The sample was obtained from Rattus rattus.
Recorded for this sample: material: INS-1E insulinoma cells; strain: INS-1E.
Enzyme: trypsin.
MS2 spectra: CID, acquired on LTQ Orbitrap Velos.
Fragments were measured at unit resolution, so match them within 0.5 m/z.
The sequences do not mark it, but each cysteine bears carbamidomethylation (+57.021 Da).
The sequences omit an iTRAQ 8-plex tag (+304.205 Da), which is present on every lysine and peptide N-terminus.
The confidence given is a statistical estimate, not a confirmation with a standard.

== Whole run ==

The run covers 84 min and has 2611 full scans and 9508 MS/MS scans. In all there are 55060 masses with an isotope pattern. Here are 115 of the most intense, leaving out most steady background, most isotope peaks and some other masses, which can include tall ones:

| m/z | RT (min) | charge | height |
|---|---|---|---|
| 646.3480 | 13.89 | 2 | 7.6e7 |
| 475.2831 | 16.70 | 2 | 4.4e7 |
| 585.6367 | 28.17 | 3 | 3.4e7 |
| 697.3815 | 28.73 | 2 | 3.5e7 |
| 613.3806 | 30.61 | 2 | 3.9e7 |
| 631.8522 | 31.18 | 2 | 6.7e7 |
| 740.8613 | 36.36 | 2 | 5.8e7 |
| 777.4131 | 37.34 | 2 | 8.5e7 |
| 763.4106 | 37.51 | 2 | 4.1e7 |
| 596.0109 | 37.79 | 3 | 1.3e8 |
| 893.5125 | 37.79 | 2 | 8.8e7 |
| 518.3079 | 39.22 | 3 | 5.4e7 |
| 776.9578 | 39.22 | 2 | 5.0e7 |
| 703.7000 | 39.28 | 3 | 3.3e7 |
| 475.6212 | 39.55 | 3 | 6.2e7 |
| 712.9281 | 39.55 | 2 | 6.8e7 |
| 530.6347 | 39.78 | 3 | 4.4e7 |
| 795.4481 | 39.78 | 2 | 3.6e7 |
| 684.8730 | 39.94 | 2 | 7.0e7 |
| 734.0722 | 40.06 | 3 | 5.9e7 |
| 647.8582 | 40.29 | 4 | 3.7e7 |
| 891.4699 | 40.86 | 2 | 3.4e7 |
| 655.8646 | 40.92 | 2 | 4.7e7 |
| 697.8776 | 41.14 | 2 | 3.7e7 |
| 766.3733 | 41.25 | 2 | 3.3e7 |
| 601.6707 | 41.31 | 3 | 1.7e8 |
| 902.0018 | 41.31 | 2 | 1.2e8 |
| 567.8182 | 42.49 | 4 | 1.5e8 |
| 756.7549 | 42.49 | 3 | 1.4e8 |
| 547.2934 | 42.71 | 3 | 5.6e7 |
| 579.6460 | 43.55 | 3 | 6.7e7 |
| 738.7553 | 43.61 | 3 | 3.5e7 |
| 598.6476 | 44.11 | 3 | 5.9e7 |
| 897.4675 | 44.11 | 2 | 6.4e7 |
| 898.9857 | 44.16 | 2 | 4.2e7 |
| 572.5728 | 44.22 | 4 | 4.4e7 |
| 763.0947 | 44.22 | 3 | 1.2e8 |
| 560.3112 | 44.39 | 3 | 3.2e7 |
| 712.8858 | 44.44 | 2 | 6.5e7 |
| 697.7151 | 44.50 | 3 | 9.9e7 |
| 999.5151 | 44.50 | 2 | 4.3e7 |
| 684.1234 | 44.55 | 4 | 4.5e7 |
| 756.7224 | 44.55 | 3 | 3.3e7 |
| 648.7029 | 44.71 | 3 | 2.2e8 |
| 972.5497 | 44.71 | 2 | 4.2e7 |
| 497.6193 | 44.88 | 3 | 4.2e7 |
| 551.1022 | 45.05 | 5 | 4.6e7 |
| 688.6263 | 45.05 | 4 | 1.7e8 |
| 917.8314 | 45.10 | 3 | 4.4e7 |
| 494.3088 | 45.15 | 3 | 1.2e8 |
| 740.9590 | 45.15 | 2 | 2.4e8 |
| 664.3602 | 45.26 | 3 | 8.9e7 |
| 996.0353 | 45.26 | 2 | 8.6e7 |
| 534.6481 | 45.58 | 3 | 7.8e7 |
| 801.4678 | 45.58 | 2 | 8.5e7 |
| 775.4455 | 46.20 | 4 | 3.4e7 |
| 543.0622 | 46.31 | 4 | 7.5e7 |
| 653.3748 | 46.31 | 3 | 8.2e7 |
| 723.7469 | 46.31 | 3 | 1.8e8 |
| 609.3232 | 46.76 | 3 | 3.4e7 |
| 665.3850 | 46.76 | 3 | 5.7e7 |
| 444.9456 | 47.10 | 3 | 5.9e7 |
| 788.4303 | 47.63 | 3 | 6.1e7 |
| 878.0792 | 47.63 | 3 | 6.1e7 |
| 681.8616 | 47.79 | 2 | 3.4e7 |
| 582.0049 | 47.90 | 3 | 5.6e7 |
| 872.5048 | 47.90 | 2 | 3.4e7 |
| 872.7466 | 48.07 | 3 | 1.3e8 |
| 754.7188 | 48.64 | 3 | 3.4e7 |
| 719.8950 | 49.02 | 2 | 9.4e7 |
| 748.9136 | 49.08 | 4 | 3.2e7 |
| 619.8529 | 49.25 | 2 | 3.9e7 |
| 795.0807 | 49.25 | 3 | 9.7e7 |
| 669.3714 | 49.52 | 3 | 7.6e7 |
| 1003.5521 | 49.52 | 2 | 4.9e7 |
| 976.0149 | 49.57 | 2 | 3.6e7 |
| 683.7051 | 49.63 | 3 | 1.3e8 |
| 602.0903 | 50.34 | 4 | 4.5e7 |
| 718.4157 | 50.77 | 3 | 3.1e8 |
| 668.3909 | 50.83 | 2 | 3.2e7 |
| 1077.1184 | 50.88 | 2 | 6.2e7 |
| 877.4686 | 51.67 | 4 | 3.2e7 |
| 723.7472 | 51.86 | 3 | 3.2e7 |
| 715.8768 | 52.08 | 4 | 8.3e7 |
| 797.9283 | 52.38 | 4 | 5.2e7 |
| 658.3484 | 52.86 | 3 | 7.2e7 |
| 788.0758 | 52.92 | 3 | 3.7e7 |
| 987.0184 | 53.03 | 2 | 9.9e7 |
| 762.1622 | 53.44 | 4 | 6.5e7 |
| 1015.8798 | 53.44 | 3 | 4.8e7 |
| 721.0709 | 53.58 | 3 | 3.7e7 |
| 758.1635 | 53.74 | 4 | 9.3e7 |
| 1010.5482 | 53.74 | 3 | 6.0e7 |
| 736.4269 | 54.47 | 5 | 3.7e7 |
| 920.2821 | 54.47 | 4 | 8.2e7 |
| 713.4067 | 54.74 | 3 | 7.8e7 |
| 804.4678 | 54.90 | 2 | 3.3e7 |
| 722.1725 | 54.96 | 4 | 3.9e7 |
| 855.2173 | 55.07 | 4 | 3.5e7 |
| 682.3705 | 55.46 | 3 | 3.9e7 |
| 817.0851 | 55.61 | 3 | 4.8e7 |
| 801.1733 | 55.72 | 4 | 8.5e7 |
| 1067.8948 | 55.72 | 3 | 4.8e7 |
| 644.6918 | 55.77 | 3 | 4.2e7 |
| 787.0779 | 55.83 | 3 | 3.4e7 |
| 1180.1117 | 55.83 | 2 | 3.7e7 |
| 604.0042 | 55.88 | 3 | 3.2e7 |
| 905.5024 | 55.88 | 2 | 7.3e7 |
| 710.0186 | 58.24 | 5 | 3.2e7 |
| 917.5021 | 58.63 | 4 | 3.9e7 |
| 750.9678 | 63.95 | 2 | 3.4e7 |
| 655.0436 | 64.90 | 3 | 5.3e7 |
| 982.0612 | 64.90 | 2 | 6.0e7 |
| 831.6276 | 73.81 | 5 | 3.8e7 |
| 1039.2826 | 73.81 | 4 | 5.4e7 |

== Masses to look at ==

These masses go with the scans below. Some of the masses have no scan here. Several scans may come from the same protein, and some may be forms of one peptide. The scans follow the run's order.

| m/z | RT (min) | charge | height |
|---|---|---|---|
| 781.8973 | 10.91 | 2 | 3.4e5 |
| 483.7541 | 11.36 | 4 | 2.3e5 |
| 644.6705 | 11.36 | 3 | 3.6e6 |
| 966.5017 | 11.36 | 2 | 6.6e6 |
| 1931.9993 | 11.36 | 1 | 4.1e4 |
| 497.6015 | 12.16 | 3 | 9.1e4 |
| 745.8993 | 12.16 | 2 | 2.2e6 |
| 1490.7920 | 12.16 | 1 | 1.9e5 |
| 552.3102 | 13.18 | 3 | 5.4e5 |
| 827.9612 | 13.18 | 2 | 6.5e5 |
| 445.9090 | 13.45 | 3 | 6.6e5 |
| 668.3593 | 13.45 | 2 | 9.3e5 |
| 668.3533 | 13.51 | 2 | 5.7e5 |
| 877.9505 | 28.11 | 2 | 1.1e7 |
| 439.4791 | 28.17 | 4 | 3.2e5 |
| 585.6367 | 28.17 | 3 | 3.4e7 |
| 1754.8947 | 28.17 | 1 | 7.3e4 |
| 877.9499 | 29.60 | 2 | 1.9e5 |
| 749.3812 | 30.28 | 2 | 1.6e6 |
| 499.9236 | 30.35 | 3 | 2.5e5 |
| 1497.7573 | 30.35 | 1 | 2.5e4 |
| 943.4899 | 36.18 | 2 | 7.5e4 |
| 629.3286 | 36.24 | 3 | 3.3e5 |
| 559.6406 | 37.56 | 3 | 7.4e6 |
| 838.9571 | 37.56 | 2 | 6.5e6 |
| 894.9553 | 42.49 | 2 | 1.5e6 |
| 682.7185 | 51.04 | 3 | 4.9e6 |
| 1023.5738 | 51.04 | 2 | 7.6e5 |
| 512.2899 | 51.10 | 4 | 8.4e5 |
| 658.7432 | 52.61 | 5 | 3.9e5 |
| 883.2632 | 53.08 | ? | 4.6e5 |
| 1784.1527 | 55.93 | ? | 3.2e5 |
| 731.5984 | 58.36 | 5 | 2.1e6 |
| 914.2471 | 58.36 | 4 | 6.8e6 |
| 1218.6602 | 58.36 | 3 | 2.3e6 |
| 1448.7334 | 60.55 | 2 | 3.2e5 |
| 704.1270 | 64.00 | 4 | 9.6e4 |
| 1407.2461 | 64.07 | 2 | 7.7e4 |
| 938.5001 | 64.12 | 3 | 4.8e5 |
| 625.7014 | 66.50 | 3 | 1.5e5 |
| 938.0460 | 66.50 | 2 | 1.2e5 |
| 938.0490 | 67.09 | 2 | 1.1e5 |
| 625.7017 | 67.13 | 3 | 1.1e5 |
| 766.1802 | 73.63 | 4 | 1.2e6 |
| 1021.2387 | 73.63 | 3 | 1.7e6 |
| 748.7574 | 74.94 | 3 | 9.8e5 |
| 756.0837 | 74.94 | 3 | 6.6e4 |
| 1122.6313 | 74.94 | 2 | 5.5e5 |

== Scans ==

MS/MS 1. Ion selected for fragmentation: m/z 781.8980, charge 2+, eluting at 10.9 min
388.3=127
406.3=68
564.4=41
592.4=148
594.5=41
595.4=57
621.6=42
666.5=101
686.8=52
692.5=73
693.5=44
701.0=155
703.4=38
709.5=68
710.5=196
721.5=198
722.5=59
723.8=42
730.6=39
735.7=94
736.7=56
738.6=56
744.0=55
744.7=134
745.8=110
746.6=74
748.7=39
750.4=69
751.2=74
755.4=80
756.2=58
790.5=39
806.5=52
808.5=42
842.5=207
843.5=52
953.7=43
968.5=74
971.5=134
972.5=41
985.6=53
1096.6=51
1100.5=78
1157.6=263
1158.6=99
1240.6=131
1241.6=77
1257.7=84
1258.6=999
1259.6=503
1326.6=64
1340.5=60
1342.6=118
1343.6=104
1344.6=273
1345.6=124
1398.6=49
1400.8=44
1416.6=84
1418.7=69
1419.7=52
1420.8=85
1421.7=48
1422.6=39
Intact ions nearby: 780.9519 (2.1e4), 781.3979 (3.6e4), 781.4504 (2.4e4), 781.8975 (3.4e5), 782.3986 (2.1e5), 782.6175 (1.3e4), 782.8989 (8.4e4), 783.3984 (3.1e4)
Interpreted peaks: 595.4 [y3]; 755.4 [y4]; 842.5 [y5]; 971.5 [y6]; 1100.5 [y7]; 1157.6 [y8]; 406.3 [b1]; 592.4 [b3]; 721.5 [b4]; 808.5 [b5]; 968.5 [b6]; 1400.8 [b7]; 701.0 [b7++]; 703.4 [b4-H2O]; 790.5 [b5-H2O]; 564.4 [a3]; 722.5 [b4 isotope]; 843.5 [y5 isotope]; 972.5 [y6 isotope]; 1158.6 [y8 isotope]
Peptide candidates:
* TGEESCKSG, almost certain

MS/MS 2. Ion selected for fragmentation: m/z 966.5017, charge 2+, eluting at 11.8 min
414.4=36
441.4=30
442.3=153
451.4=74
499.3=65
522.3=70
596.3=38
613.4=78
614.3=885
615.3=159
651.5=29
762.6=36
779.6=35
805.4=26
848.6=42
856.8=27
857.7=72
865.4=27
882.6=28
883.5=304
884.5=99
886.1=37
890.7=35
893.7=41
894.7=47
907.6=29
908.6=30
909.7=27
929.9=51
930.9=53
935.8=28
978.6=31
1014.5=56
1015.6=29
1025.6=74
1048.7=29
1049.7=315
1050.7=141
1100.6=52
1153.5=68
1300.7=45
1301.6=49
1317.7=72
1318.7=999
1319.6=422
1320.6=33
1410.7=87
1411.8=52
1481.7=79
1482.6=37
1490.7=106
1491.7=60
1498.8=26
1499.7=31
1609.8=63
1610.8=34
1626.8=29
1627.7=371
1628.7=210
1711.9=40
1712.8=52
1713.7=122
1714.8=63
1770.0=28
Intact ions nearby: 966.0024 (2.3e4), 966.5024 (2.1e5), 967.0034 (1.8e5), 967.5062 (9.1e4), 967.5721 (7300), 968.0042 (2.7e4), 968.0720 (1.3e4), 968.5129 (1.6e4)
Interpreted peaks: 451.4 [y1]; 522.3 [y2]; 651.5 [y3]; 779.6 [y4]; 907.6 [y5]; 978.6 [y6]; 1049.7 [y7]; 1318.7 [y10]; 1490.7 [y12]; 442.3 [b1]; 499.3 [b2]; 614.3 [b3]; 883.5 [b6]; 1025.6 [b8]; 1153.5 [b9]; 1410.7 [b11]; 1481.7 [b12]; 1300.7 [y10-H2O]; 1301.6 [y10-NH3]; 596.3 [b3-H2O]; 865.4 [b6-H2O]; 414.4 [a1]; 615.3 [b3 isotope]; 884.5 [b6 isotope]; 1050.7 [y7 isotope]; 1319.6 [y10 isotope]; 1411.8 [b11 isotope]; 1482.6 [b12 isotope]; 1491.7 [y12 isotope]
Peptide candidates:
* HGDPGDAAQQEAK, almost certain

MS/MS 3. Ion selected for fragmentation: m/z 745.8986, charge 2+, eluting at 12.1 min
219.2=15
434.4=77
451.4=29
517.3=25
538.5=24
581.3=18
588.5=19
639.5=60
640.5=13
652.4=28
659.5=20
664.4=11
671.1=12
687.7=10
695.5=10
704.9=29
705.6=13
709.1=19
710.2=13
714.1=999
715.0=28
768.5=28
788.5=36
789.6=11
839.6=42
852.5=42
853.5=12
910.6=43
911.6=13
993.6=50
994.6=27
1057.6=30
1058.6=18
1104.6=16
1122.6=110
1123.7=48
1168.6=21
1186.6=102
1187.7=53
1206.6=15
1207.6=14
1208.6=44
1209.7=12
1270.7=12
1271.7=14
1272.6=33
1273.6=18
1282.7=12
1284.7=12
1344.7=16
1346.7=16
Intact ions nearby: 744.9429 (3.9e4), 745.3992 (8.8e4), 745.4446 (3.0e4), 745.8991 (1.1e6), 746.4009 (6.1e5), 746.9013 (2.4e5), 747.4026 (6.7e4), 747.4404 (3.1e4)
Interpreted peaks: 451.4 [y1]; 538.5 [y2]; 639.5 [y3]; 768.5 [y4]; 839.6 [y5]; 910.6 [y6]; 1057.6 [y7]; 652.4 [b3]; 852.5 [b5]; 640.5 [y3 isotope]; 853.5 [b5 isotope]; 911.6 [y6 isotope]; 1058.6 [y7 isotope]
Peptide candidates:
* EM(+15.99)AAETSK, highly likely

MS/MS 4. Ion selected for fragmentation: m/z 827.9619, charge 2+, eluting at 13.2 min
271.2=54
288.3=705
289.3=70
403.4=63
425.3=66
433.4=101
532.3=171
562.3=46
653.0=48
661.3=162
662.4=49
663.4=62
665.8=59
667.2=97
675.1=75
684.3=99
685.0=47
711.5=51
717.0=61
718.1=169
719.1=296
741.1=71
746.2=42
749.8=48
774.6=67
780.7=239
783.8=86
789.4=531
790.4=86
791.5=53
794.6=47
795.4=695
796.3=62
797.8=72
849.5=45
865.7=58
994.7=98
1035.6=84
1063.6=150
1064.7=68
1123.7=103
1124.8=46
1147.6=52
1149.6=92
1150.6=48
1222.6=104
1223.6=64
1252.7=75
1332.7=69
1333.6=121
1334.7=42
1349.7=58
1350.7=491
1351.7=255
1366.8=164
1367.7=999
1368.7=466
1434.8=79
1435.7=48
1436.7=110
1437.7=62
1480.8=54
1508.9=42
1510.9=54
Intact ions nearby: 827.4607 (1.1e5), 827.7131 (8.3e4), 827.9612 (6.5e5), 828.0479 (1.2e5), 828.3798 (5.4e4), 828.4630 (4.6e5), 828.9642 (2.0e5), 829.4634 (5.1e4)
Interpreted peaks: 288.3 [y2]; 403.4 [y3]; 532.3 [y4]; 661.3 [y5]; 790.4 [y6]; 1222.6 [y7]; 433.4 [b1]; 865.7 [b2]; 994.7 [b3]; 1123.7 [b4]; 1252.7 [b5]; 1367.7 [b6]; 684.3 [b6++]; 1480.8 [b7]; 271.2 [y2-NH3]; 1349.7 [b6-H2O]; 1350.7 [b6-NH3]; 662.4 [y5 isotope]; 791.5 [y6 isotope]; 1124.8 [b4 isotope]; 1223.6 [y7 isotope]; 1351.7 [b6-NH3 isotope]; 1368.7 [b6 isotope]
Peptide candidates:
* QKEEEDLR, almost certain

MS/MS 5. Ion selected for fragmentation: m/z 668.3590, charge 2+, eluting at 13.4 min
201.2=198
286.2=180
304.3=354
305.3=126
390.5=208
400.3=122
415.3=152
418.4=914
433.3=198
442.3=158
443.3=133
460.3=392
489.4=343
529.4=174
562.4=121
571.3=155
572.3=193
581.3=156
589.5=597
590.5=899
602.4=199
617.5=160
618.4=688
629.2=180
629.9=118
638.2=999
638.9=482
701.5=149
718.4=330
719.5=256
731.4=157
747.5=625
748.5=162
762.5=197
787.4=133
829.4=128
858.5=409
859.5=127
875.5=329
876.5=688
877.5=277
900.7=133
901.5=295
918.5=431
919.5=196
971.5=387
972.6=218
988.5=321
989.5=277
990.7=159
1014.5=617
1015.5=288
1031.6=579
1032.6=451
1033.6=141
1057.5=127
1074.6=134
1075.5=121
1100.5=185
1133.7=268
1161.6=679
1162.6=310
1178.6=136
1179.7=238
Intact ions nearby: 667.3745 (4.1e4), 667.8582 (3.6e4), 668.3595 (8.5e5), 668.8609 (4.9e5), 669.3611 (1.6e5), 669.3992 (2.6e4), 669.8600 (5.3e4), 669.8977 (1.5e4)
Interpreted peaks: 304.3 [y2]; 460.3 [y3]; 589.5 [y4]; 718.4 [y5]; 918.5 [y7]; 418.4 [b1]; 489.4 [b2]; 618.4 [b3]; 747.5 [b4]; 876.5 [b5]; 1161.6 [b7]; 581.3 [b7++]; 442.3 [y3-H2O]; 571.3 [y4-H2O]; 829.4 [y6-H2O]; 858.5 [b5-H2O]; 390.5 [a1]; 590.5 [a3]; 286.2 [y2-H2O or y4-H2O++]; 748.5 [b4 isotope]; 859.5 [b5-H2O isotope]; 877.5 [b5 isotope]; 919.5 [y7 isotope]; 1162.6 [b7 isotope]
Peptide candidates:
* LAEEERER, almost certain

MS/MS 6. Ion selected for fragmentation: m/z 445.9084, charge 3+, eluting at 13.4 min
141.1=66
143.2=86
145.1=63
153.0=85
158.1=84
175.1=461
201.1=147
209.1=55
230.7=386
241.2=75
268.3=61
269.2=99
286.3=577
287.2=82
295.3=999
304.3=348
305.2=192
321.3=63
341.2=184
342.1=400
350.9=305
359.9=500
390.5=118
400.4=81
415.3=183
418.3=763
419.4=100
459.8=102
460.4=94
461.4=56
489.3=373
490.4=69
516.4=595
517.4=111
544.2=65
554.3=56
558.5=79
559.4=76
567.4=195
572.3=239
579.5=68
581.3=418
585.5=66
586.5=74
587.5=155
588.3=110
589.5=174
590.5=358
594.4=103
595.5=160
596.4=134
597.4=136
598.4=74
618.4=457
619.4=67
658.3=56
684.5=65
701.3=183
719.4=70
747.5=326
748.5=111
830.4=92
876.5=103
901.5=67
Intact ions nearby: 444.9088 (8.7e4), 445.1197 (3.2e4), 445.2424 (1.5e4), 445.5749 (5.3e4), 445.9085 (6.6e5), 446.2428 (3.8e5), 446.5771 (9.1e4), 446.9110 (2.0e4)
Same neutral mass as scan 5, in a different charge state and at about the same time. The peaks in common include that scan's b2, b3, b4, b5, b7++, y2, y3 and y4.
Interpreted peaks: 175.1 [y1]; 304.3 [y2]; 460.4 [y3]; 230.7 [y3++]; 589.5 [y4]; 295.3 [y4++]; 359.9 [y5++]; 459.8 [y7++]; 418.3 [b1]; 489.3 [b2]; 618.4 [b3]; 747.5 [b4]; 876.5 [b5]; 581.3 [b7++]; 158.1 [y1-NH3]; 701.3 [y5-NH3]; 830.4 [y6-NH3]; 415.3 [y6-H2O++]; 901.5 [y7-NH3]; 590.5 [a3]; 572.3 [y4-NH3 or b7-H2O++]; 419.4 [b1 isotope]; 490.4 [b2 isotope]; 619.4 [b3 isotope]; 748.5 [b4 isotope]
Peptide candidates:
* LAEEERER, almost certain

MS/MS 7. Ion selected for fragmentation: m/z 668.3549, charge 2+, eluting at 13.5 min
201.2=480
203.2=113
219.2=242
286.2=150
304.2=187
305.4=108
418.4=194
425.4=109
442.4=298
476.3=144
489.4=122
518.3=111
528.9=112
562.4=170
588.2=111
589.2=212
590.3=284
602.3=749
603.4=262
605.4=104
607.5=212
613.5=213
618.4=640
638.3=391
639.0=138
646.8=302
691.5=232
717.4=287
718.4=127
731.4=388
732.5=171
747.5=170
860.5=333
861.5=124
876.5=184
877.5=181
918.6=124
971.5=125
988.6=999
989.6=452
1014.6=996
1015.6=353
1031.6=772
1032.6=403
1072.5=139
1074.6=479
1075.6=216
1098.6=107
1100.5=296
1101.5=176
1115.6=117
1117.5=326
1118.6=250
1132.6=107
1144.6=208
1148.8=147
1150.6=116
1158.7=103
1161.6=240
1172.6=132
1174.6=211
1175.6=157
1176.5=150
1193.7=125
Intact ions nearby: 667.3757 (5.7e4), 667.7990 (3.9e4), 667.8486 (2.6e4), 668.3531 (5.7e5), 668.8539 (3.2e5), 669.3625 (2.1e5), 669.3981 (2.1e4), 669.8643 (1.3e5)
The same neutral mass as scan 6, at another charge and at about the same time. Shared peaks include that scan's b1, b2, b3, b4, b5, y2 and y4.
Interpreted peaks: 304.2 [y2]; 589.2 [y4]; 918.6 [y7]; 418.4 [b1]; 489.4 [b2]; 618.4 [b3]; 747.5 [b4]; 876.5 [b5]; 1161.6 [b7]; 442.4 [y3-H2O]; 1014.6 [b6-H2O]; 1144.6 [b7-NH3]; 590.3 [a3]; 286.2 [y2-H2O or y4-H2O++]; 1015.6 [b6-H2O isotope]
Peptide candidates:
* LAEEERER, highly likely

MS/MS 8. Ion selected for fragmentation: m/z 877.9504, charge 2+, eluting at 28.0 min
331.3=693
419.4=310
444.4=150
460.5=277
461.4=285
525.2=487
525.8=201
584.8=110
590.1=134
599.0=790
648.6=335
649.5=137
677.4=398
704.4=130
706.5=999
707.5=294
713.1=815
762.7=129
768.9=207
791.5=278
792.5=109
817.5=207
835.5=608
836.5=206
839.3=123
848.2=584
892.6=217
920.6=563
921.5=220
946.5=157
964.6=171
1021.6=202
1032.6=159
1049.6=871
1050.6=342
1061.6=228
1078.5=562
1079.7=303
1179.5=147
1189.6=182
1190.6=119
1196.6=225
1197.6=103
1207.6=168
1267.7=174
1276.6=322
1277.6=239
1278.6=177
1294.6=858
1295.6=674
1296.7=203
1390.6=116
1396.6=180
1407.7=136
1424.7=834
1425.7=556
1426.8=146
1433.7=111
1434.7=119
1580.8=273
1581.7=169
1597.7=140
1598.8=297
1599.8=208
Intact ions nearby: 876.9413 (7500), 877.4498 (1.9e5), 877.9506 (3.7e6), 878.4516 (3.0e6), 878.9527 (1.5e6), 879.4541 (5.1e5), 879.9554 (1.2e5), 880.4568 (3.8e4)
Interpreted peaks: 331.3 [y3]; 706.5 [y6]; 835.5 [y7]; 964.6 [y8]; 1078.5 [y9]; 1207.6 [y10]; 1294.6 [y11]; 461.4 [b1]; 677.4 [b3]; 791.5 [b4]; 920.6 [b5]; 1049.6 [b6]; 1196.6 [b7]; 599.0 [b7++]; 648.6 [b8++]; 1424.7 [b9]; 713.1 [b9++]; 1580.8 [b11]; 817.5 [y7-H2O]; 946.5 [y8-H2O]; 1061.6 [y9-NH3]; 1189.6 [y10-H2O]; 1032.6 [b6-NH3]; 1179.5 [b7-NH3]; 1407.7 [b9-NH3]; 892.6 [a5]; 1021.6 [a6]; 1267.7 [a8]; 707.5 [y6 isotope]; 792.5 [b4 isotope]; 836.5 [y7 isotope]; 921.5 [b5 isotope]; 1050.6 [b6 isotope]; 1079.7 [y9 isotope]; 1197.6 [b7 isotope]; 1425.7 [b9 isotope]; 1581.7 [b11 isotope]
Peptide candidates:
* RSENEEFVEVGR, almost certain

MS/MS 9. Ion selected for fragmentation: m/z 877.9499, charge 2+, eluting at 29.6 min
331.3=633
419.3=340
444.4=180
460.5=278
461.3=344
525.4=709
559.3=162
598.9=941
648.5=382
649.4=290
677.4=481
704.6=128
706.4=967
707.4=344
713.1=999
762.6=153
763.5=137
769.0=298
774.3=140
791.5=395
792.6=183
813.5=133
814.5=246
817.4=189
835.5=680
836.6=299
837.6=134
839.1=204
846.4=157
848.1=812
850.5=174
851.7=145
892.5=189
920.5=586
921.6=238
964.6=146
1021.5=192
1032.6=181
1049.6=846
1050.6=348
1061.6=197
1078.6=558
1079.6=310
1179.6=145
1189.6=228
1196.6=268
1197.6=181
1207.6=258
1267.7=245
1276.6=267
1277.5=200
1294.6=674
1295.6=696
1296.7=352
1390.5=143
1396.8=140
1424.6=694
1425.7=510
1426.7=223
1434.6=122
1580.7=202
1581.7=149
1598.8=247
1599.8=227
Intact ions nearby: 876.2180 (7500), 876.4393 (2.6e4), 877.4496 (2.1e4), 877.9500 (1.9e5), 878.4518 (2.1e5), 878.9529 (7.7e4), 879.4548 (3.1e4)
The same precursor as scan 8, but 2 min later. The peaks in common include scan 8's b11, y3, y6, y7, y8, y9, y10 and y11.
Interpreted peaks: 331.3 [y3]; 559.3 [y5]; 706.4 [y6]; 835.5 [y7]; 964.6 [y8]; 1078.6 [y9]; 1207.6 [y10]; 1294.6 [y11]; 461.3 [b1]; 677.4 [b3]; 791.5 [b4]; 920.5 [b5]; 1049.6 [b6]; 525.4 [b6++]; 1196.6 [b7]; 598.9 [b7++]; 1295.6 [b8]; 1424.6 [b9]; 713.1 [b9++]; 762.6 [b10++]; 1580.7 [b11]; 817.4 [y7-H2O]; 1061.6 [y9-NH3]; 1189.6 [y10-H2O]; 1276.6 [y11-H2O]; 1032.6 [b6-NH3]; 1179.6 [b7-NH3]; 892.5 [a5]; 1021.5 [a6]; 1267.7 [a8]; 1396.8 [a9]; 707.4 [y6 isotope]; 792.6 [b4 isotope]; 836.6 [y7 isotope]; 921.6 [b5 isotope]; 1050.6 [b6 isotope]; 1079.6 [y9 isotope]; 1197.6 [b7 isotope]; 1277.5 [y11-H2O isotope]; 1296.7 [b8 isotope]; 1425.7 [b9 isotope]; 1581.7 [b11 isotope]
Peptide candidates:
* RSENEEFVEVGR, almost certain

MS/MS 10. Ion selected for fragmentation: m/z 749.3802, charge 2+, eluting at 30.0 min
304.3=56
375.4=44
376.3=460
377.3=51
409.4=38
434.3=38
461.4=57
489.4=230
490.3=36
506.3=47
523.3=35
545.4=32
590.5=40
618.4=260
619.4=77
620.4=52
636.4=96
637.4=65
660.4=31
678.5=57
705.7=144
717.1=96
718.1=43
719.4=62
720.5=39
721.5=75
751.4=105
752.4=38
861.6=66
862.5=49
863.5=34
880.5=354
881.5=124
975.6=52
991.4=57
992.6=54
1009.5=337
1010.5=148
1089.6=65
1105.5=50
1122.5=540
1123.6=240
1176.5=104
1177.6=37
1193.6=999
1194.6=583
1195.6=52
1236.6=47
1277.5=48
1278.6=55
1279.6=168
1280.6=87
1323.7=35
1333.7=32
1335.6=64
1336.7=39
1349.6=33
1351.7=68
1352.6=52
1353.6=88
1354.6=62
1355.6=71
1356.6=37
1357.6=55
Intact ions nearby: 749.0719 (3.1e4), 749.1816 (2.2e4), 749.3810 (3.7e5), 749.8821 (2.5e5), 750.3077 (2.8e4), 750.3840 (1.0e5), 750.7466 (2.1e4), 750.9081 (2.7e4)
Interpreted peaks: 409.4 [y3]; 523.3 [y4]; 751.4 [y6]; 880.5 [y7]; 1009.5 [y8]; 1122.5 [y9]; 376.3 [b1]; 489.4 [b2]; 618.4 [b3]; 861.6 [b5]; 975.6 [b6]; 1089.6 [b7]; 1236.6 [b8]; 1323.7 [b9]; 506.3 [y4-NH3]; 991.4 [y8-H2O]; 1105.5 [y9-NH3]; 461.4 [a2]; 590.5 [a3]; 719.4 [a4]; 377.3 [b1 isotope]; 490.3 [b2 isotope]; 752.4 [y6 isotope]; 881.5 [y7 isotope]; 1010.5 [y8 isotope]; 1123.6 [y9 isotope]
Peptide candidates:
* ALEENNNFSR, almost certain

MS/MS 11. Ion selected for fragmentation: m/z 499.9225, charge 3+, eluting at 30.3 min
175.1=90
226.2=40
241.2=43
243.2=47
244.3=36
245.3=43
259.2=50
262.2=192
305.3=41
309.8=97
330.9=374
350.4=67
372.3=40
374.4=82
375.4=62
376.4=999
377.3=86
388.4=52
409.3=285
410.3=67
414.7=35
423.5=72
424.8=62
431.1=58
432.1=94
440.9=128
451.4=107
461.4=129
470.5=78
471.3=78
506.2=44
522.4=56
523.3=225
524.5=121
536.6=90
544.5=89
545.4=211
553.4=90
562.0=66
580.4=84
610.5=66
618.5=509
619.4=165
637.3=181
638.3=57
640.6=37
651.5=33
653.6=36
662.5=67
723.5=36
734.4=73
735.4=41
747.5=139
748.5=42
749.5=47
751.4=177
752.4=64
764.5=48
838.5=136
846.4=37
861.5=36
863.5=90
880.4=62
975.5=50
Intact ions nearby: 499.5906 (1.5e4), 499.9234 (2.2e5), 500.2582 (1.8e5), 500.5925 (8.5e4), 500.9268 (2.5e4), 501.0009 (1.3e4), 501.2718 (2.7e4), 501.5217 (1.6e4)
Same neutral mass as scan 10, in a different charge state and at about the same time. The peaks in common include that scan's b3, b5, b6, y3, y4, y6 and y7.
Interpreted peaks: 175.1 [y1]; 262.2 [y2]; 409.3 [y3]; 523.3 [y4]; 637.3 [y5]; 751.4 [y6]; 880.4 [y7]; 440.9 [y7++]; 562.0 [y9++]; 618.5 [b3]; 309.8 [b3++]; 747.5 [b4]; 374.4 [b4++]; 861.5 [b5]; 975.5 [b6]; 545.4 [b7++]; 662.5 [b9++]; 734.4 [y6-NH3]; 863.5 [y7-NH3]; 536.6 [b7-H2O++]; 461.4 [a2]; 376.4 [y6++ or b1]; 410.3 [y3 isotope]; 619.4 [b3 isotope]; 638.3 [y5 isotope]; 735.4 [y6-NH3 isotope]; 748.5 [b4 isotope]; 752.4 [y6 isotope]
Peptide candidates:
* ALEENNNFSR, almost certain

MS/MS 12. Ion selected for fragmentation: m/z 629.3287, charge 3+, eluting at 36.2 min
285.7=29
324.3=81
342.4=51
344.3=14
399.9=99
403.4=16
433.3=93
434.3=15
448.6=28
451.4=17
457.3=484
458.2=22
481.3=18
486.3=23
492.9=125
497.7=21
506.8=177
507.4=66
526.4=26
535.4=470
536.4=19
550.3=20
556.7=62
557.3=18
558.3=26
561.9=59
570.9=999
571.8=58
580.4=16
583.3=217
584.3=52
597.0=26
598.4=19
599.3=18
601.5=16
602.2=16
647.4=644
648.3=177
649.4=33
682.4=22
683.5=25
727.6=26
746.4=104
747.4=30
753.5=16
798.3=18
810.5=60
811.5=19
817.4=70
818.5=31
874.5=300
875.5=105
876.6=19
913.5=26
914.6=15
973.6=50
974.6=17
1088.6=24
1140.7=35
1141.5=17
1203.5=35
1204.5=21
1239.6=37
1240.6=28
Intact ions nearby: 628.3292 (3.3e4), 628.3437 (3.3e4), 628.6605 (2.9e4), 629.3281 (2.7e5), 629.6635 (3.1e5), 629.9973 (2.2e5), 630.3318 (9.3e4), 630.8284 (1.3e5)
Interpreted peaks: 550.3 [y4]; 647.4 [y5]; 324.3 [y5++]; 746.4 [y6]; 817.4 [y7]; 874.5 [y8]; 973.6 [y9]; 1088.6 [y10]; 1203.5 [y11]; 727.6 [y13++]; 433.3 [b1]; 285.7 [b2++]; 683.5 [b3]; 342.4 [b3++]; 399.9 [b4++]; 913.5 [b5]; 457.3 [b5++]; 506.8 [b6++]; 535.4 [b7++]; 1140.7 [b8]; 570.9 [b8++]; 1239.6 [b9]; 526.4 [b7-H2O++]; 561.9 [b8-H2O++]; 434.3 [b1 isotope]; 648.3 [y5 isotope]; 747.4 [y6 isotope]; 818.5 [y7 isotope]; 875.5 [y8 isotope]; 914.6 [b5 isotope]; 974.6 [y9 isotope]; 1141.5 [b8 isotope]; 1204.5 [y11 isotope]; 1240.6 [b9 isotope]
Peptide candidates:
* QHLDDVGAVPM(+15.99)VER, almost certain

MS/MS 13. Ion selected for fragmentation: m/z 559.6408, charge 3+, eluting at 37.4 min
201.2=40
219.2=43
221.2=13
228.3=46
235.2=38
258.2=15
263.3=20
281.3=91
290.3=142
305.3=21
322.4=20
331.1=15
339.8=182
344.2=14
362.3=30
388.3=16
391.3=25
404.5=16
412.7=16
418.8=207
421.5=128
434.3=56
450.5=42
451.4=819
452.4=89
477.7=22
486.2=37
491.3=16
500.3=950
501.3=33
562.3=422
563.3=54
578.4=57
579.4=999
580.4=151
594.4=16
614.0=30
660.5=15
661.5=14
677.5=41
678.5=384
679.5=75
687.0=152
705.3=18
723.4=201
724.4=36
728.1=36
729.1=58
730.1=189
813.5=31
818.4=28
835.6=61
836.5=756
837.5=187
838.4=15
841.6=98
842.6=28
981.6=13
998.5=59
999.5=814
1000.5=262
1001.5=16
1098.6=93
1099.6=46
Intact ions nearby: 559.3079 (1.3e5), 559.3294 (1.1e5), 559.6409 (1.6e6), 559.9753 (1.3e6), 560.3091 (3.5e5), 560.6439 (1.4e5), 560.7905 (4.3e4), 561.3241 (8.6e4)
Interpreted peaks: 451.4 [y1]; 579.4 [y2]; 290.3 [y2++]; 678.5 [y3]; 339.8 [y3++]; 841.6 [y4]; 421.5 [y4++]; 723.4 [b3]; 836.5 [b4]; 418.8 [b4++]; 999.5 [b5]; 500.3 [b5++]; 1098.6 [b6]; 818.4 [b4-H2O]; 452.4 [y1 isotope]; 580.4 [y2 isotope]; 679.5 [y3 isotope]; 724.4 [b3 isotope]; 837.5 [b4 isotope]; 842.6 [y4 isotope]; 1000.5 [b5 isotope]; 1099.6 [b6 isotope]
Peptide candidates:
* ECELYVQK, almost certain

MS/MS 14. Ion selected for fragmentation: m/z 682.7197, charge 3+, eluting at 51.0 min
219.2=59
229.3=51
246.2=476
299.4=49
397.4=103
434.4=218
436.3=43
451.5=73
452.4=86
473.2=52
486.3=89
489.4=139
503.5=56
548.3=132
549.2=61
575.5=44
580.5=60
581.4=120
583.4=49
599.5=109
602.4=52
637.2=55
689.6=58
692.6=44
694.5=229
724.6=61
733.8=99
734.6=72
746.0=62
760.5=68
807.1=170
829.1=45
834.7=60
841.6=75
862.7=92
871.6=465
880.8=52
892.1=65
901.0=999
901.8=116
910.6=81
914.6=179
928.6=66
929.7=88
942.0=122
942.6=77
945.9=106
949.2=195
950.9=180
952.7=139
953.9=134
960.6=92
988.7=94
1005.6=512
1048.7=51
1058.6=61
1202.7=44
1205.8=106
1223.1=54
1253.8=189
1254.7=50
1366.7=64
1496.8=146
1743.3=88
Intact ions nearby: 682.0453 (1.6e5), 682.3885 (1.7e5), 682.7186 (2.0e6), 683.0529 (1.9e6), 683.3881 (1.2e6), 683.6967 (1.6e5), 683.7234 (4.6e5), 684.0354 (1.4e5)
Interpreted peaks: 246.2 [y2]; 397.4 [y4++]; 1005.6 [y6]; 503.5 [y6++]; 1205.8 [y8]; 733.8 [y10++]; 489.4 [y10+++]; 807.1 [y11++]; 434.4 [b1]; 581.4 [b2]; 694.5 [b3]; 841.6 [b4]; 928.6 [b5]; 1253.8 [b8]; 901.0 [b10++]; 229.3 [y2-NH3]; 988.7 [y6-NH3]; 724.6 [y10-H2O++]; 910.6 [b5-H2O]; 834.7 [b9-H2O++]; 892.1 [b10-H2O++]; 1254.7 [b8 isotope]
Peptide candidates:
* EFLFSLPDKDAR, almost certain

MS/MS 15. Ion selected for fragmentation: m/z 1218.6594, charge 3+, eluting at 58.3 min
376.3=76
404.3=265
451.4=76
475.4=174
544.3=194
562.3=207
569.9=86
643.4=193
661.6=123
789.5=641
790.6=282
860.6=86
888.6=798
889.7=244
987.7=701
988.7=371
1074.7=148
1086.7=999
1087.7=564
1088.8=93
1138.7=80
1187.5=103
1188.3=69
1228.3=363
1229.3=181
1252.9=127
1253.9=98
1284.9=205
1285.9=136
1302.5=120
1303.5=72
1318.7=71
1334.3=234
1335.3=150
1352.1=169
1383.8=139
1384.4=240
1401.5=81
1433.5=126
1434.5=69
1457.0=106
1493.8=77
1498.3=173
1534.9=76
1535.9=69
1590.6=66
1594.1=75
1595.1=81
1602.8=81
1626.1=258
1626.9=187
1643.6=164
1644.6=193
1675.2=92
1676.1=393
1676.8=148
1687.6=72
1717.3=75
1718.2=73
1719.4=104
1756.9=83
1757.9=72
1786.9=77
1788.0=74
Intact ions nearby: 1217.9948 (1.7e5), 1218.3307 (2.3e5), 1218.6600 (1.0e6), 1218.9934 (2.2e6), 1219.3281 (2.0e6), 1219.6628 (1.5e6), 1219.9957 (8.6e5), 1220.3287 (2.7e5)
Interpreted peaks: 451.4 [y1]; 1138.7 [y7]; 569.9 [y7++]; 1228.3 [y19++]; 1284.9 [y20++]; 1334.3 [y21++]; 1383.8 [y22++]; 1433.5 [y23++]; 1590.6 [y26++]; 1626.1 [y27++]; 404.3 [b1]; 475.4 [b2]; 562.3 [b3]; 661.6 [b4]; 789.5 [b5]; 888.6 [b6]; 987.7 [b7]; 1086.7 [b8]; 1457.0 [b11]; 1401.5 [b23++]; 1602.8 [b27++]; 1493.8 [y10-H2O]; 544.3 [b3-H2O]; 643.4 [b4-H2O]; 376.3 [a1]; 860.6 [a6]; 790.6 [b5 isotope]; 889.7 [b6 isotope]; 988.7 [b7 isotope]; 1087.7 [b8 isotope]
Peptide candidates:
* VASVQVVVIPCGITNTLSEEDREALM(+15.99)AK, almost certain

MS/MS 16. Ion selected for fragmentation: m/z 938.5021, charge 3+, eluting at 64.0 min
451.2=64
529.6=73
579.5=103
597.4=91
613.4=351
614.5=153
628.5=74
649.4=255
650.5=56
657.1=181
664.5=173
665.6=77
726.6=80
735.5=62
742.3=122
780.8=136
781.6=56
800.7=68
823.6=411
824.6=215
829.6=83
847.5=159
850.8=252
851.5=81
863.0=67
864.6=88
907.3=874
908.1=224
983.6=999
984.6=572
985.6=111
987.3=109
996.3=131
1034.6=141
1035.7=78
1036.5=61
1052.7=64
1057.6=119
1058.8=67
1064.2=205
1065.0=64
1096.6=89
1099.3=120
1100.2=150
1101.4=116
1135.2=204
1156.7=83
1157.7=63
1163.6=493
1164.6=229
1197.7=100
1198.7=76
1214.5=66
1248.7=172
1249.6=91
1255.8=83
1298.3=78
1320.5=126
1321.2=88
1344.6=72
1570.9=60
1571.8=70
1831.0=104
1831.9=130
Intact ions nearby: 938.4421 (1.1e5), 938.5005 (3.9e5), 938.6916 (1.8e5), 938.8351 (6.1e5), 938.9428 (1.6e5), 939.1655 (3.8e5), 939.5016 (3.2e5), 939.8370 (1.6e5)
Interpreted peaks: 613.4 [y5]; 823.6 [y7]; 983.6 [y8]; 1096.6 [y9]; 664.5 [b3]; 864.6 [b5]; 1034.6 [b7]; 780.8 [b11++]; 1831.0 [b14]; 996.3 [b15++]; 1214.5 [b19++]; 1320.5 [b21++]; 907.3 [b14-H2O++]; 987.3 [b15-H2O++]; 726.6 [y6 or y13-H2O++]; 1197.7 [y10 or b8]; 614.5 [y5 isotope]; 665.6 [b3 isotope]; 824.6 [y7 isotope]; 984.6 [y8 isotope]; 1831.9 [b14 isotope]
Peptide candidates:
* FIVAEGLYM(+15.99)NTGTICPLPELVR, almost certain

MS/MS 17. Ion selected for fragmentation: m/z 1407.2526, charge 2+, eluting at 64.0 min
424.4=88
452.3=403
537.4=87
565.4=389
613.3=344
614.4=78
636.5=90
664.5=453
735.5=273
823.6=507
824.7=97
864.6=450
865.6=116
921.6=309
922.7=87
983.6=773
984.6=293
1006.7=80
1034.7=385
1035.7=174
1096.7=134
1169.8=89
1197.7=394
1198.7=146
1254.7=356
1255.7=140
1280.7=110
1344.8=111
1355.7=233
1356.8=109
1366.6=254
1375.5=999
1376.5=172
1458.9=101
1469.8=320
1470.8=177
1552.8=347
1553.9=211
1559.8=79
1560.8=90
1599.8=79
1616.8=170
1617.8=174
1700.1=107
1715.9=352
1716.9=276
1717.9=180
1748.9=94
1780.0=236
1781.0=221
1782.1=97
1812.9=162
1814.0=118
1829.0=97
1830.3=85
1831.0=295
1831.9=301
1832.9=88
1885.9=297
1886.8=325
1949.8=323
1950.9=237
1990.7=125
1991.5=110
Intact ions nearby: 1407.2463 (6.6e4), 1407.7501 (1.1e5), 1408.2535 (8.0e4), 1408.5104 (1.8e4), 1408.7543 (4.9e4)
Same neutral mass as scan 16, in a different charge state and at about the same time. Shared peaks include scan 16's b3, b5, b7, b14, y5, y7, y8 and y9.
Interpreted peaks: 613.3 [y5]; 823.6 [y7]; 983.6 [y8]; 1096.7 [y9]; 1254.7 [y11]; 1355.7 [y12]; 1469.8 [y13]; 1780.0 [y15]; 452.3 [b1]; 565.4 [b2]; 664.5 [b3]; 735.5 [b4]; 864.6 [b5]; 921.6 [b6]; 1034.7 [b7]; 1344.8 [b9]; 1458.9 [b10]; 1559.8 [b11]; 1831.0 [b14]; 1812.9 [b14-H2O]; 424.4 [a1]; 537.4 [a2]; 636.5 [a3]; 1006.7 [a7]; 1197.7 [y10 or b8]; 1616.8 [y14 or b12]; 614.4 [y5 isotope]; 824.7 [y7 isotope]; 865.6 [b5 isotope]; 922.7 [b6 isotope]; 984.6 [y8 isotope]; 1035.7 [b7 isotope]; 1255.7 [y11 isotope]; 1356.8 [y12 isotope]; 1470.8 [y13 isotope]; 1560.8 [b11 isotope]; 1781.0 [y15 isotope]; 1831.9 [b14 isotope]
Peptide candidates:
* FIVAEGLYM(+15.99)NTGTICPLPELVR, almost certain

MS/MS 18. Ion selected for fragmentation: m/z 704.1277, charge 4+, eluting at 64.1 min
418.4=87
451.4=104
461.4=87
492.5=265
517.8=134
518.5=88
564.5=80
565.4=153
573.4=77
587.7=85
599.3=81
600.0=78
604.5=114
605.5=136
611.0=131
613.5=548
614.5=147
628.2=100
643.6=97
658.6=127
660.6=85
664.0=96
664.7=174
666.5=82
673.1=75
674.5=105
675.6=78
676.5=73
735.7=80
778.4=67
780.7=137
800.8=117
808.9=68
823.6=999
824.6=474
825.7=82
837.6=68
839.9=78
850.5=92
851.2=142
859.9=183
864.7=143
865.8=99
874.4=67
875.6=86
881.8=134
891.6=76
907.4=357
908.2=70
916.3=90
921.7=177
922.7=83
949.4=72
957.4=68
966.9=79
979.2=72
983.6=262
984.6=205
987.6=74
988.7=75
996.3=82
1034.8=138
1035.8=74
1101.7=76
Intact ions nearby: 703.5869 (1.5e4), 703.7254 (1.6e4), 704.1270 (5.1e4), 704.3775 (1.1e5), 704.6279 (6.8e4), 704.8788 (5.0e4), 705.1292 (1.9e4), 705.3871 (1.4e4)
The same neutral mass as scan 16, at another charge and at about the same time. Shared peaks include scan 16's b5, b7, b11++, b15++, y5, y7 and y8.
Interpreted peaks: 613.5 [y5]; 823.6 [y7]; 983.6 [y8]; 492.5 [y8++]; 628.2 [y11++]; 565.4 [b2]; 864.7 [b5]; 921.7 [b6]; 1034.8 [b7]; 780.7 [b11++]; 859.9 [b13++]; 916.3 [b14++]; 996.3 [b15++]; 850.5 [b13-H2O++]; 907.4 [b14-H2O++]; 735.7 [y13++ or b4]; 614.5 [y5 isotope]; 824.6 [y7 isotope]; 865.8 [b5 isotope]; 922.7 [b6 isotope]; 984.6 [y8 isotope]
Peptide candidates:
* FIVAEGLYM(+15.99)NTGTICPLPELVR, almost certain

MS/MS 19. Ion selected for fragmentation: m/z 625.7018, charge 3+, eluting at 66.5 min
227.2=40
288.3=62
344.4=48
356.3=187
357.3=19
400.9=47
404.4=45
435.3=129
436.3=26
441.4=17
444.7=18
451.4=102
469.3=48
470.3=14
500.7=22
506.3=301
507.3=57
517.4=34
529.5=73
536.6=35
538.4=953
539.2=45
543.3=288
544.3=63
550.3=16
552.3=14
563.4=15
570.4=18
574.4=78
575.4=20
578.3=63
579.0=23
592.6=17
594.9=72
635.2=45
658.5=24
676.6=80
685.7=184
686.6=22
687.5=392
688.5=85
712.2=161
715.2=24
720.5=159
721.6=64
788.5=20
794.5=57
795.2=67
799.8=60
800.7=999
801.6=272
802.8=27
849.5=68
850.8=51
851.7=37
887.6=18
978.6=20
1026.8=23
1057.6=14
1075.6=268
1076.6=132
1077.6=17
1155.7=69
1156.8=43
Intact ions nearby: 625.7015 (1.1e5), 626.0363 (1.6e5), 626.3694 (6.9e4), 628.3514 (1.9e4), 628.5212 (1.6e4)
Interpreted peaks: 288.3 [y2]; 435.3 [y3]; 506.3 [y4]; 720.5 [y6]; 849.5 [y7]; 978.6 [y8]; 1075.6 [y9]; 538.4 [y9++]; 594.9 [y10++]; 404.4 [b1]; 517.4 [b2]; 574.4 [b3]; 687.5 [b4]; 800.7 [b5]; 1026.8 [b7]; 1155.7 [b8]; 578.3 [b8++]; 635.2 [b9++]; 685.7 [b10++]; 794.5 [b12++]; 676.6 [b10-H2O++]; 712.2 [b11-H2O++]; 436.3 [y3 isotope]; 507.3 [y4 isotope]; 575.4 [b3 isotope]; 688.5 [b4 isotope]; 721.6 [y6 isotope]; 801.6 [b5 isotope]; 1076.6 [y9 isotope]; 1156.8 [b8 isotope]
Peptide candidates:
* VLGLLPEEITAM(+15.99)LR, almost certain

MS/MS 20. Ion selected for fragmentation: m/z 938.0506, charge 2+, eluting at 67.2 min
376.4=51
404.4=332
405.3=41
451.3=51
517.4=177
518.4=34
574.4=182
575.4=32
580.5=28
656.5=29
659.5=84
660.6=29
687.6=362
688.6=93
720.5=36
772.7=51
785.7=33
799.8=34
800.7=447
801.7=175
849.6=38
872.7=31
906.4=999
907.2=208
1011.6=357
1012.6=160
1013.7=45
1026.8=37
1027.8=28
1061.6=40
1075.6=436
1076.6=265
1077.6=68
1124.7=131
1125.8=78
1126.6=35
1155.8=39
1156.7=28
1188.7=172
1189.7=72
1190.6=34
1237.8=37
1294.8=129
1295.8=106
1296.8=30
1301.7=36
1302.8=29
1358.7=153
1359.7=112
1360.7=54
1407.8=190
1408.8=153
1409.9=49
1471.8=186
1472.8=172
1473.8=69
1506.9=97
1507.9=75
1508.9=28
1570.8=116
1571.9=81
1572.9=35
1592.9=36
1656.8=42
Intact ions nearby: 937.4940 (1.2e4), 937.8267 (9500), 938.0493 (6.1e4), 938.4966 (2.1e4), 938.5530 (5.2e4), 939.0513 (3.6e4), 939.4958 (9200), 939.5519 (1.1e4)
The same neutral mass as scan 19, at another charge. Shared peaks include scan 19's b3, b4, b5, b7, b8, y6, y7 and y9.
Interpreted peaks: 720.5 [y6]; 849.6 [y7]; 1075.6 [y9]; 1188.7 [y10]; 1301.7 [y11]; 1358.7 [y12]; 1471.8 [y13]; 404.4 [b1]; 517.4 [b2]; 574.4 [b3]; 687.6 [b4]; 800.7 [b5]; 1026.8 [b7]; 1155.8 [b8]; 376.4 [a1]; 659.5 [a4]; 772.7 [a5]; 405.3 [b1 isotope]; 518.4 [b2 isotope]; 575.4 [b3 isotope]; 688.6 [b4 isotope]; 801.7 [b5 isotope]; 1027.8 [b7 isotope]; 1076.6 [y9 isotope]; 1156.7 [b8 isotope]; 1189.7 [y10 isotope]; 1302.8 [y11 isotope]; 1359.7 [y12 isotope]; 1472.8 [y13 isotope]
Peptide candidates:
* VLGLLPEEITAM(+15.99)LR, almost certain

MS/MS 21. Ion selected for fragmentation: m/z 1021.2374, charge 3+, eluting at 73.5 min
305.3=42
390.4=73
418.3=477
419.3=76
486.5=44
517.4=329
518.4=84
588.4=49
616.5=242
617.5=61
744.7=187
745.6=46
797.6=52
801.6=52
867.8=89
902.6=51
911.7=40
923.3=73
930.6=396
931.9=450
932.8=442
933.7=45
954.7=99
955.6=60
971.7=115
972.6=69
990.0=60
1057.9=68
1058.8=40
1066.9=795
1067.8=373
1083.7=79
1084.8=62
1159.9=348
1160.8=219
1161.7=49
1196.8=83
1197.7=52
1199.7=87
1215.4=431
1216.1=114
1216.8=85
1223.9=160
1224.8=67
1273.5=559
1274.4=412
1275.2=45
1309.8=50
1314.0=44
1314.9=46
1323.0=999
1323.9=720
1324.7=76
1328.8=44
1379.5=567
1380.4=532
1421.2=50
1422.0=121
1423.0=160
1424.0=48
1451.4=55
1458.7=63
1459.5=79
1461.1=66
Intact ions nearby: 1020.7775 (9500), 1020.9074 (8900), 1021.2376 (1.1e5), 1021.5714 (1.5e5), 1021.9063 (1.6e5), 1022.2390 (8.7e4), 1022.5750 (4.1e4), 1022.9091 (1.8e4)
Interpreted peaks: 971.7 [y9]; 486.5 [y9++]; 867.8 [y15++]; 931.9 [y16++]; 1066.9 [y19++]; 1159.9 [y21++]; 1223.9 [y22++]; 1273.5 [y23++]; 1323.0 [y24++]; 418.3 [b1]; 517.4 [b2]; 616.5 [b3]; 744.7 [b4]; 801.6 [b5]; 930.6 [b6]; 1199.7 [b9]; 1328.8 [b10]; 954.7 [y9-NH3]; 1083.7 [y10-NH3]; 390.4 [a1]; 588.4 [a3]; 902.6 [a6]; 419.3 [b1 isotope]; 518.4 [b2 isotope]; 617.5 [b3 isotope]; 745.6 [b4 isotope]; 955.6 [y9-NH3 isotope]
Peptide candidates:
* IVVQGEPGDEFFIILEGTAAVLQRR, highly likely

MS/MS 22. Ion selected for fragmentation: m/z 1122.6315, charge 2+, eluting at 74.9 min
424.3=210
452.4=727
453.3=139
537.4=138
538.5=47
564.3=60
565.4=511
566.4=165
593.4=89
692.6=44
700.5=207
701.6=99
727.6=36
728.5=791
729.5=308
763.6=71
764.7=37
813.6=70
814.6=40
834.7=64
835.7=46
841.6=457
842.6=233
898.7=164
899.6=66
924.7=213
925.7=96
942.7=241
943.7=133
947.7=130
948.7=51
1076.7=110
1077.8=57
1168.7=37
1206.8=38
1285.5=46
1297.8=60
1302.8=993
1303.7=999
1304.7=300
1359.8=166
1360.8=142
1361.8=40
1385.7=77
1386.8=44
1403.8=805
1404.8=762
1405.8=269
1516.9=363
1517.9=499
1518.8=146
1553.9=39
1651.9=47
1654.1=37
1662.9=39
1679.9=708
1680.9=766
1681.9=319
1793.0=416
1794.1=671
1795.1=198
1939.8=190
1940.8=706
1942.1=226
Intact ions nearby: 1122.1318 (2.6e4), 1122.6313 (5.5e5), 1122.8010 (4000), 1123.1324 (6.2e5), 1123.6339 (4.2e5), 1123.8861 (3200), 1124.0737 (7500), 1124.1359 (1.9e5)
Interpreted peaks: 593.4 [y5]; 692.6 [y6]; 763.6 [y7]; 834.7 [y8]; 947.7 [y9]; 1076.7 [y10]; 1302.8 [y12]; 1403.8 [y13]; 1516.9 [y14]; 1679.9 [y15]; 1793.0 [y16]; 452.4 [b1]; 565.4 [b2]; 728.5 [b3]; 841.6 [b4]; 942.7 [b5]; 1168.7 [b7]; 1297.8 [b8]; 1651.9 [b12]; 1385.7 [y13-H2O]; 1662.9 [y15-NH3]; 924.7 [b5-H2O]; 424.3 [a1]; 537.4 [a2]; 700.5 [a3]; 813.6 [a4]; 453.3 [b1 isotope]; 566.4 [b2 isotope]; 729.5 [b3 isotope]; 764.7 [y7 isotope]; 842.6 [b4 isotope]; 925.7 [b5-H2O isotope]; 943.7 [b5 isotope]; 948.7 [y9 isotope]; 1077.8 [y10 isotope]; 1303.7 [y12 isotope]; 1404.8 [y13 isotope]; 1680.9 [y15 isotope]
Peptide candidates:
* FIYITPEELAAVASFIR, almost certain

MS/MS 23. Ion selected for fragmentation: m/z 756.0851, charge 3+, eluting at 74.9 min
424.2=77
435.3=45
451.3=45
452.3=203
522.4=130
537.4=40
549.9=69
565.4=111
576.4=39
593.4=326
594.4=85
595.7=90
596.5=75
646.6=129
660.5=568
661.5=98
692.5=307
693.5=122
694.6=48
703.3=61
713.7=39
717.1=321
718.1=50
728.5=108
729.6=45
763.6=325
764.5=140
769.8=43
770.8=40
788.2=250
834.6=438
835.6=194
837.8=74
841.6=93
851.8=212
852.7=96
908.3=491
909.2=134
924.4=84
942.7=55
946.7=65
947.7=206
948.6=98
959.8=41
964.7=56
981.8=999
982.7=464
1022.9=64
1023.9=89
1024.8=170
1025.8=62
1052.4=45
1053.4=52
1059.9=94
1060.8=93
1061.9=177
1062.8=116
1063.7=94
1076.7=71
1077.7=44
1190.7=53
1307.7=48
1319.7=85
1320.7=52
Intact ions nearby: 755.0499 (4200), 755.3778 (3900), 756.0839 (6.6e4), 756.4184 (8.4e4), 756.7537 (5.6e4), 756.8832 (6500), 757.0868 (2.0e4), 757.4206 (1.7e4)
Relative to scan 22, the neutral mass is about 21.99 Da heavier. Shared peaks include that scan's b4, b5, y5, y6, y7, y8, y9 and y10. Shifted by that mass: scan 22's b7 to 1190.7, b8 to 1319.7.
Interpreted peaks: 435.3 [y3]; 522.4 [y4]; 593.4 [y5]; 692.5 [y6]; 763.6 [y7]; 834.6 [y8]; 947.7 [y9]; 1076.7 [y10]; 713.7 [y13++]; 851.8 [y15++]; 908.3 [y16++]; 452.3 [b1]; 565.4 [b2]; 728.5 [b3]; 841.6 [b4]; 942.7 [b5]; 1190.7 [b7]; 1319.7 [b8]; 660.5 [b8++]; 717.1 [b9++]; 788.2 [b11++]; 576.4 [y5-NH3]; 1307.7 [y12-NH3]; 537.4 [a2]; 594.4 [y5 isotope]; 693.5 [y6 isotope]; 729.6 [b3 isotope]; 764.5 [y7 isotope]; 835.6 [y8 isotope]; 948.6 [y9 isotope]; 1077.7 [y10 isotope]; 1320.7 [b8 isotope]
Peptide candidates:
* FIYITPEELAAVASFIR with a sodium ion in place of a proton (+21.982 Da); the site is not settled, highly likely

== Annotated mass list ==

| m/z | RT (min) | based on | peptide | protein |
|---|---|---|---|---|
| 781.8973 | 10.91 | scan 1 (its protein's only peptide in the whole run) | TGEESCKSG | Scd2 (rests on one peptide) |
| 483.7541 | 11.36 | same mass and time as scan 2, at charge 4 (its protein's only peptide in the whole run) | HGDPGDAAQQEAK | Programmed cell death protein 5 (A6JAC4) (rests on one peptide) |
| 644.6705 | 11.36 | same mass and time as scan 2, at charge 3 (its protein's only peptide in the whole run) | HGDPGDAAQQEAK | Programmed cell death protein 5 (A6JAC4) (rests on one peptide) |
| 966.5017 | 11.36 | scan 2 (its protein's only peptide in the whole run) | HGDPGDAAQQEAK | Programmed cell death protein 5 (A6JAC4) (rests on one peptide) |
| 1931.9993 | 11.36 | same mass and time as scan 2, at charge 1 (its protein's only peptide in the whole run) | HGDPGDAAQQEAK | Programmed cell death protein 5 (A6JAC4) (rests on one peptide) |
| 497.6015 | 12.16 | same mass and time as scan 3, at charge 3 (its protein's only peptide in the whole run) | EM(+15.99)AAETSK | Sin3a (rests on one peptide) |
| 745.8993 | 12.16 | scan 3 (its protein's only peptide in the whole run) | EM(+15.99)AAETSK | Sin3a (rests on one peptide) |
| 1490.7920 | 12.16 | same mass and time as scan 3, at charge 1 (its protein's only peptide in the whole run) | EM(+15.99)AAETSK | Sin3a (rests on one peptide) |
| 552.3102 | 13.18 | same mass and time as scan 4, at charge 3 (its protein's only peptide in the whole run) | QKEEEDLR | Iqcb1 (rests on one peptide) |
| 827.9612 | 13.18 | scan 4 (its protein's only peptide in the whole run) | QKEEEDLR | Iqcb1 (rests on one peptide) |
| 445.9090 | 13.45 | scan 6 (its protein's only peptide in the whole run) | LAEEERER | Map7 (rests on one peptide) |
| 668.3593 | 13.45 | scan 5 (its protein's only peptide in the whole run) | LAEEERER | Map7 (rests on one peptide) |
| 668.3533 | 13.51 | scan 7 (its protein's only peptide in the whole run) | LAEEERER | Map7 (rests on one peptide) |
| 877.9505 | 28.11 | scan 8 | RSENEEFVEVGR | Prkar1a |
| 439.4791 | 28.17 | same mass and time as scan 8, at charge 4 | RSENEEFVEVGR | Prkar1a |
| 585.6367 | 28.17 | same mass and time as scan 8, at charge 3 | RSENEEFVEVGR | Prkar1a |
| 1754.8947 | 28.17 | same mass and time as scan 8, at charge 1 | RSENEEFVEVGR | Prkar1a |
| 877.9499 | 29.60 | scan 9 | RSENEEFVEVGR | Prkar1a |
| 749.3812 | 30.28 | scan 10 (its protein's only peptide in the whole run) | ALEENNNFSR | Stmn3 (rests on one peptide) |
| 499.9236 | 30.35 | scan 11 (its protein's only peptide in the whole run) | ALEENNNFSR | Stmn3 (rests on one peptide) |
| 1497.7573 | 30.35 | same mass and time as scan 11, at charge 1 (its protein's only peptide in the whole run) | ALEENNNFSR | Stmn3 (rests on one peptide) |
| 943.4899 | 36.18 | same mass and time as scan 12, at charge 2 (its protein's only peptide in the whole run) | QHLDDVGAVPM(+15.99)VER | Kansl1 (rests on one peptide) |
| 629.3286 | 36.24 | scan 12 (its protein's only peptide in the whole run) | QHLDDVGAVPM(+15.99)VER | Kansl1 (rests on one peptide) |
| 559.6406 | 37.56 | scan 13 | ECELYVQK | Prkar1a |
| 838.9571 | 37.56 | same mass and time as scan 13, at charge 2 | ECELYVQK | Prkar1a |
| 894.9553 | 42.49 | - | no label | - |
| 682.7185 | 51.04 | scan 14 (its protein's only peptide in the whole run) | EFLFSLPDKDAR | Atad2 (rests on one peptide) |
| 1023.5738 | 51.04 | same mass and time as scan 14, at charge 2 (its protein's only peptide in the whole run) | EFLFSLPDKDAR | Atad2 (rests on one peptide) |
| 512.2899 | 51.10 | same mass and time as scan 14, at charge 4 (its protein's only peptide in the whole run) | EFLFSLPDKDAR | Atad2 (rests on one peptide) |
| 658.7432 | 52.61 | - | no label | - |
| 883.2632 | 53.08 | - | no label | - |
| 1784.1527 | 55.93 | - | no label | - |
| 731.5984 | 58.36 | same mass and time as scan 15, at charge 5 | VASVQVVVIPCGITNTLSEEDREALM(+15.99)AK | Eprs1 |
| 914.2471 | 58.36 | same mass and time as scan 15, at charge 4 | VASVQVVVIPCGITNTLSEEDREALM(+15.99)AK | Eprs1 |
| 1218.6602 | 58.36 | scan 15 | VASVQVVVIPCGITNTLSEEDREALM(+15.99)AK | Eprs1 |
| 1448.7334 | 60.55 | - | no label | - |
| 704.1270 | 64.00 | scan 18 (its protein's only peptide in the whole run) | FIVAEGLYM(+15.99)NTGTICPLPELVR | Sptlc1 (rests on one peptide) |
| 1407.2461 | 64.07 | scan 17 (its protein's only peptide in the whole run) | FIVAEGLYM(+15.99)NTGTICPLPELVR | Sptlc1 (rests on one peptide) |
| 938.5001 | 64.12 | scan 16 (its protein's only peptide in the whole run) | FIVAEGLYM(+15.99)NTGTICPLPELVR | Sptlc1 (rests on one peptide) |
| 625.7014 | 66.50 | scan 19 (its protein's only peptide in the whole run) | VLGLLPEEITAM(+15.99)LR | Myh14 (rests on one peptide) |
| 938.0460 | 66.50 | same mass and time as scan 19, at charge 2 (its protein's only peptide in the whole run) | VLGLLPEEITAM(+15.99)LR | Myh14 (rests on one peptide) |
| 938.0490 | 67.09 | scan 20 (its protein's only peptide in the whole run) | VLGLLPEEITAM(+15.99)LR | Myh14 (rests on one peptide) |
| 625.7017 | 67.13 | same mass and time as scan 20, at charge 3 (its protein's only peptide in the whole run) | VLGLLPEEITAM(+15.99)LR | Myh14 (rests on one peptide) |
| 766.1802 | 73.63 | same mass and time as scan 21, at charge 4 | IVVQGEPGDEFFIILEGTAAVLQRR | Prkar1a |
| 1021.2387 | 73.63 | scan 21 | IVVQGEPGDEFFIILEGTAAVLQRR | Prkar1a |
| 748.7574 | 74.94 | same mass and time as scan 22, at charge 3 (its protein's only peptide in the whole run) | FIYITPEELAAVASFIR | Ddrgk1 (rests on one peptide) |
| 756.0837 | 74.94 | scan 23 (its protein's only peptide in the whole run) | FIYITPEELAAVASFIR with a sodium ion in place of a proton (+21.982 Da); the site is not settled | Ddrgk1 (rests on one peptide) |
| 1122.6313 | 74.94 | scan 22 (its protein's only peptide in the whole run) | FIYITPEELAAVASFIR | Ddrgk1 (rests on one peptide) |

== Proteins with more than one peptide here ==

- Scans 8, 9, 13 and 21: 3 peptides of cAMP-dependent protein kinase type I-alpha regulatory subunit (Prkar1a, P09456, Rattus norvegicus). These scans cover residues 17-24 and 282-317 of its 381 residues.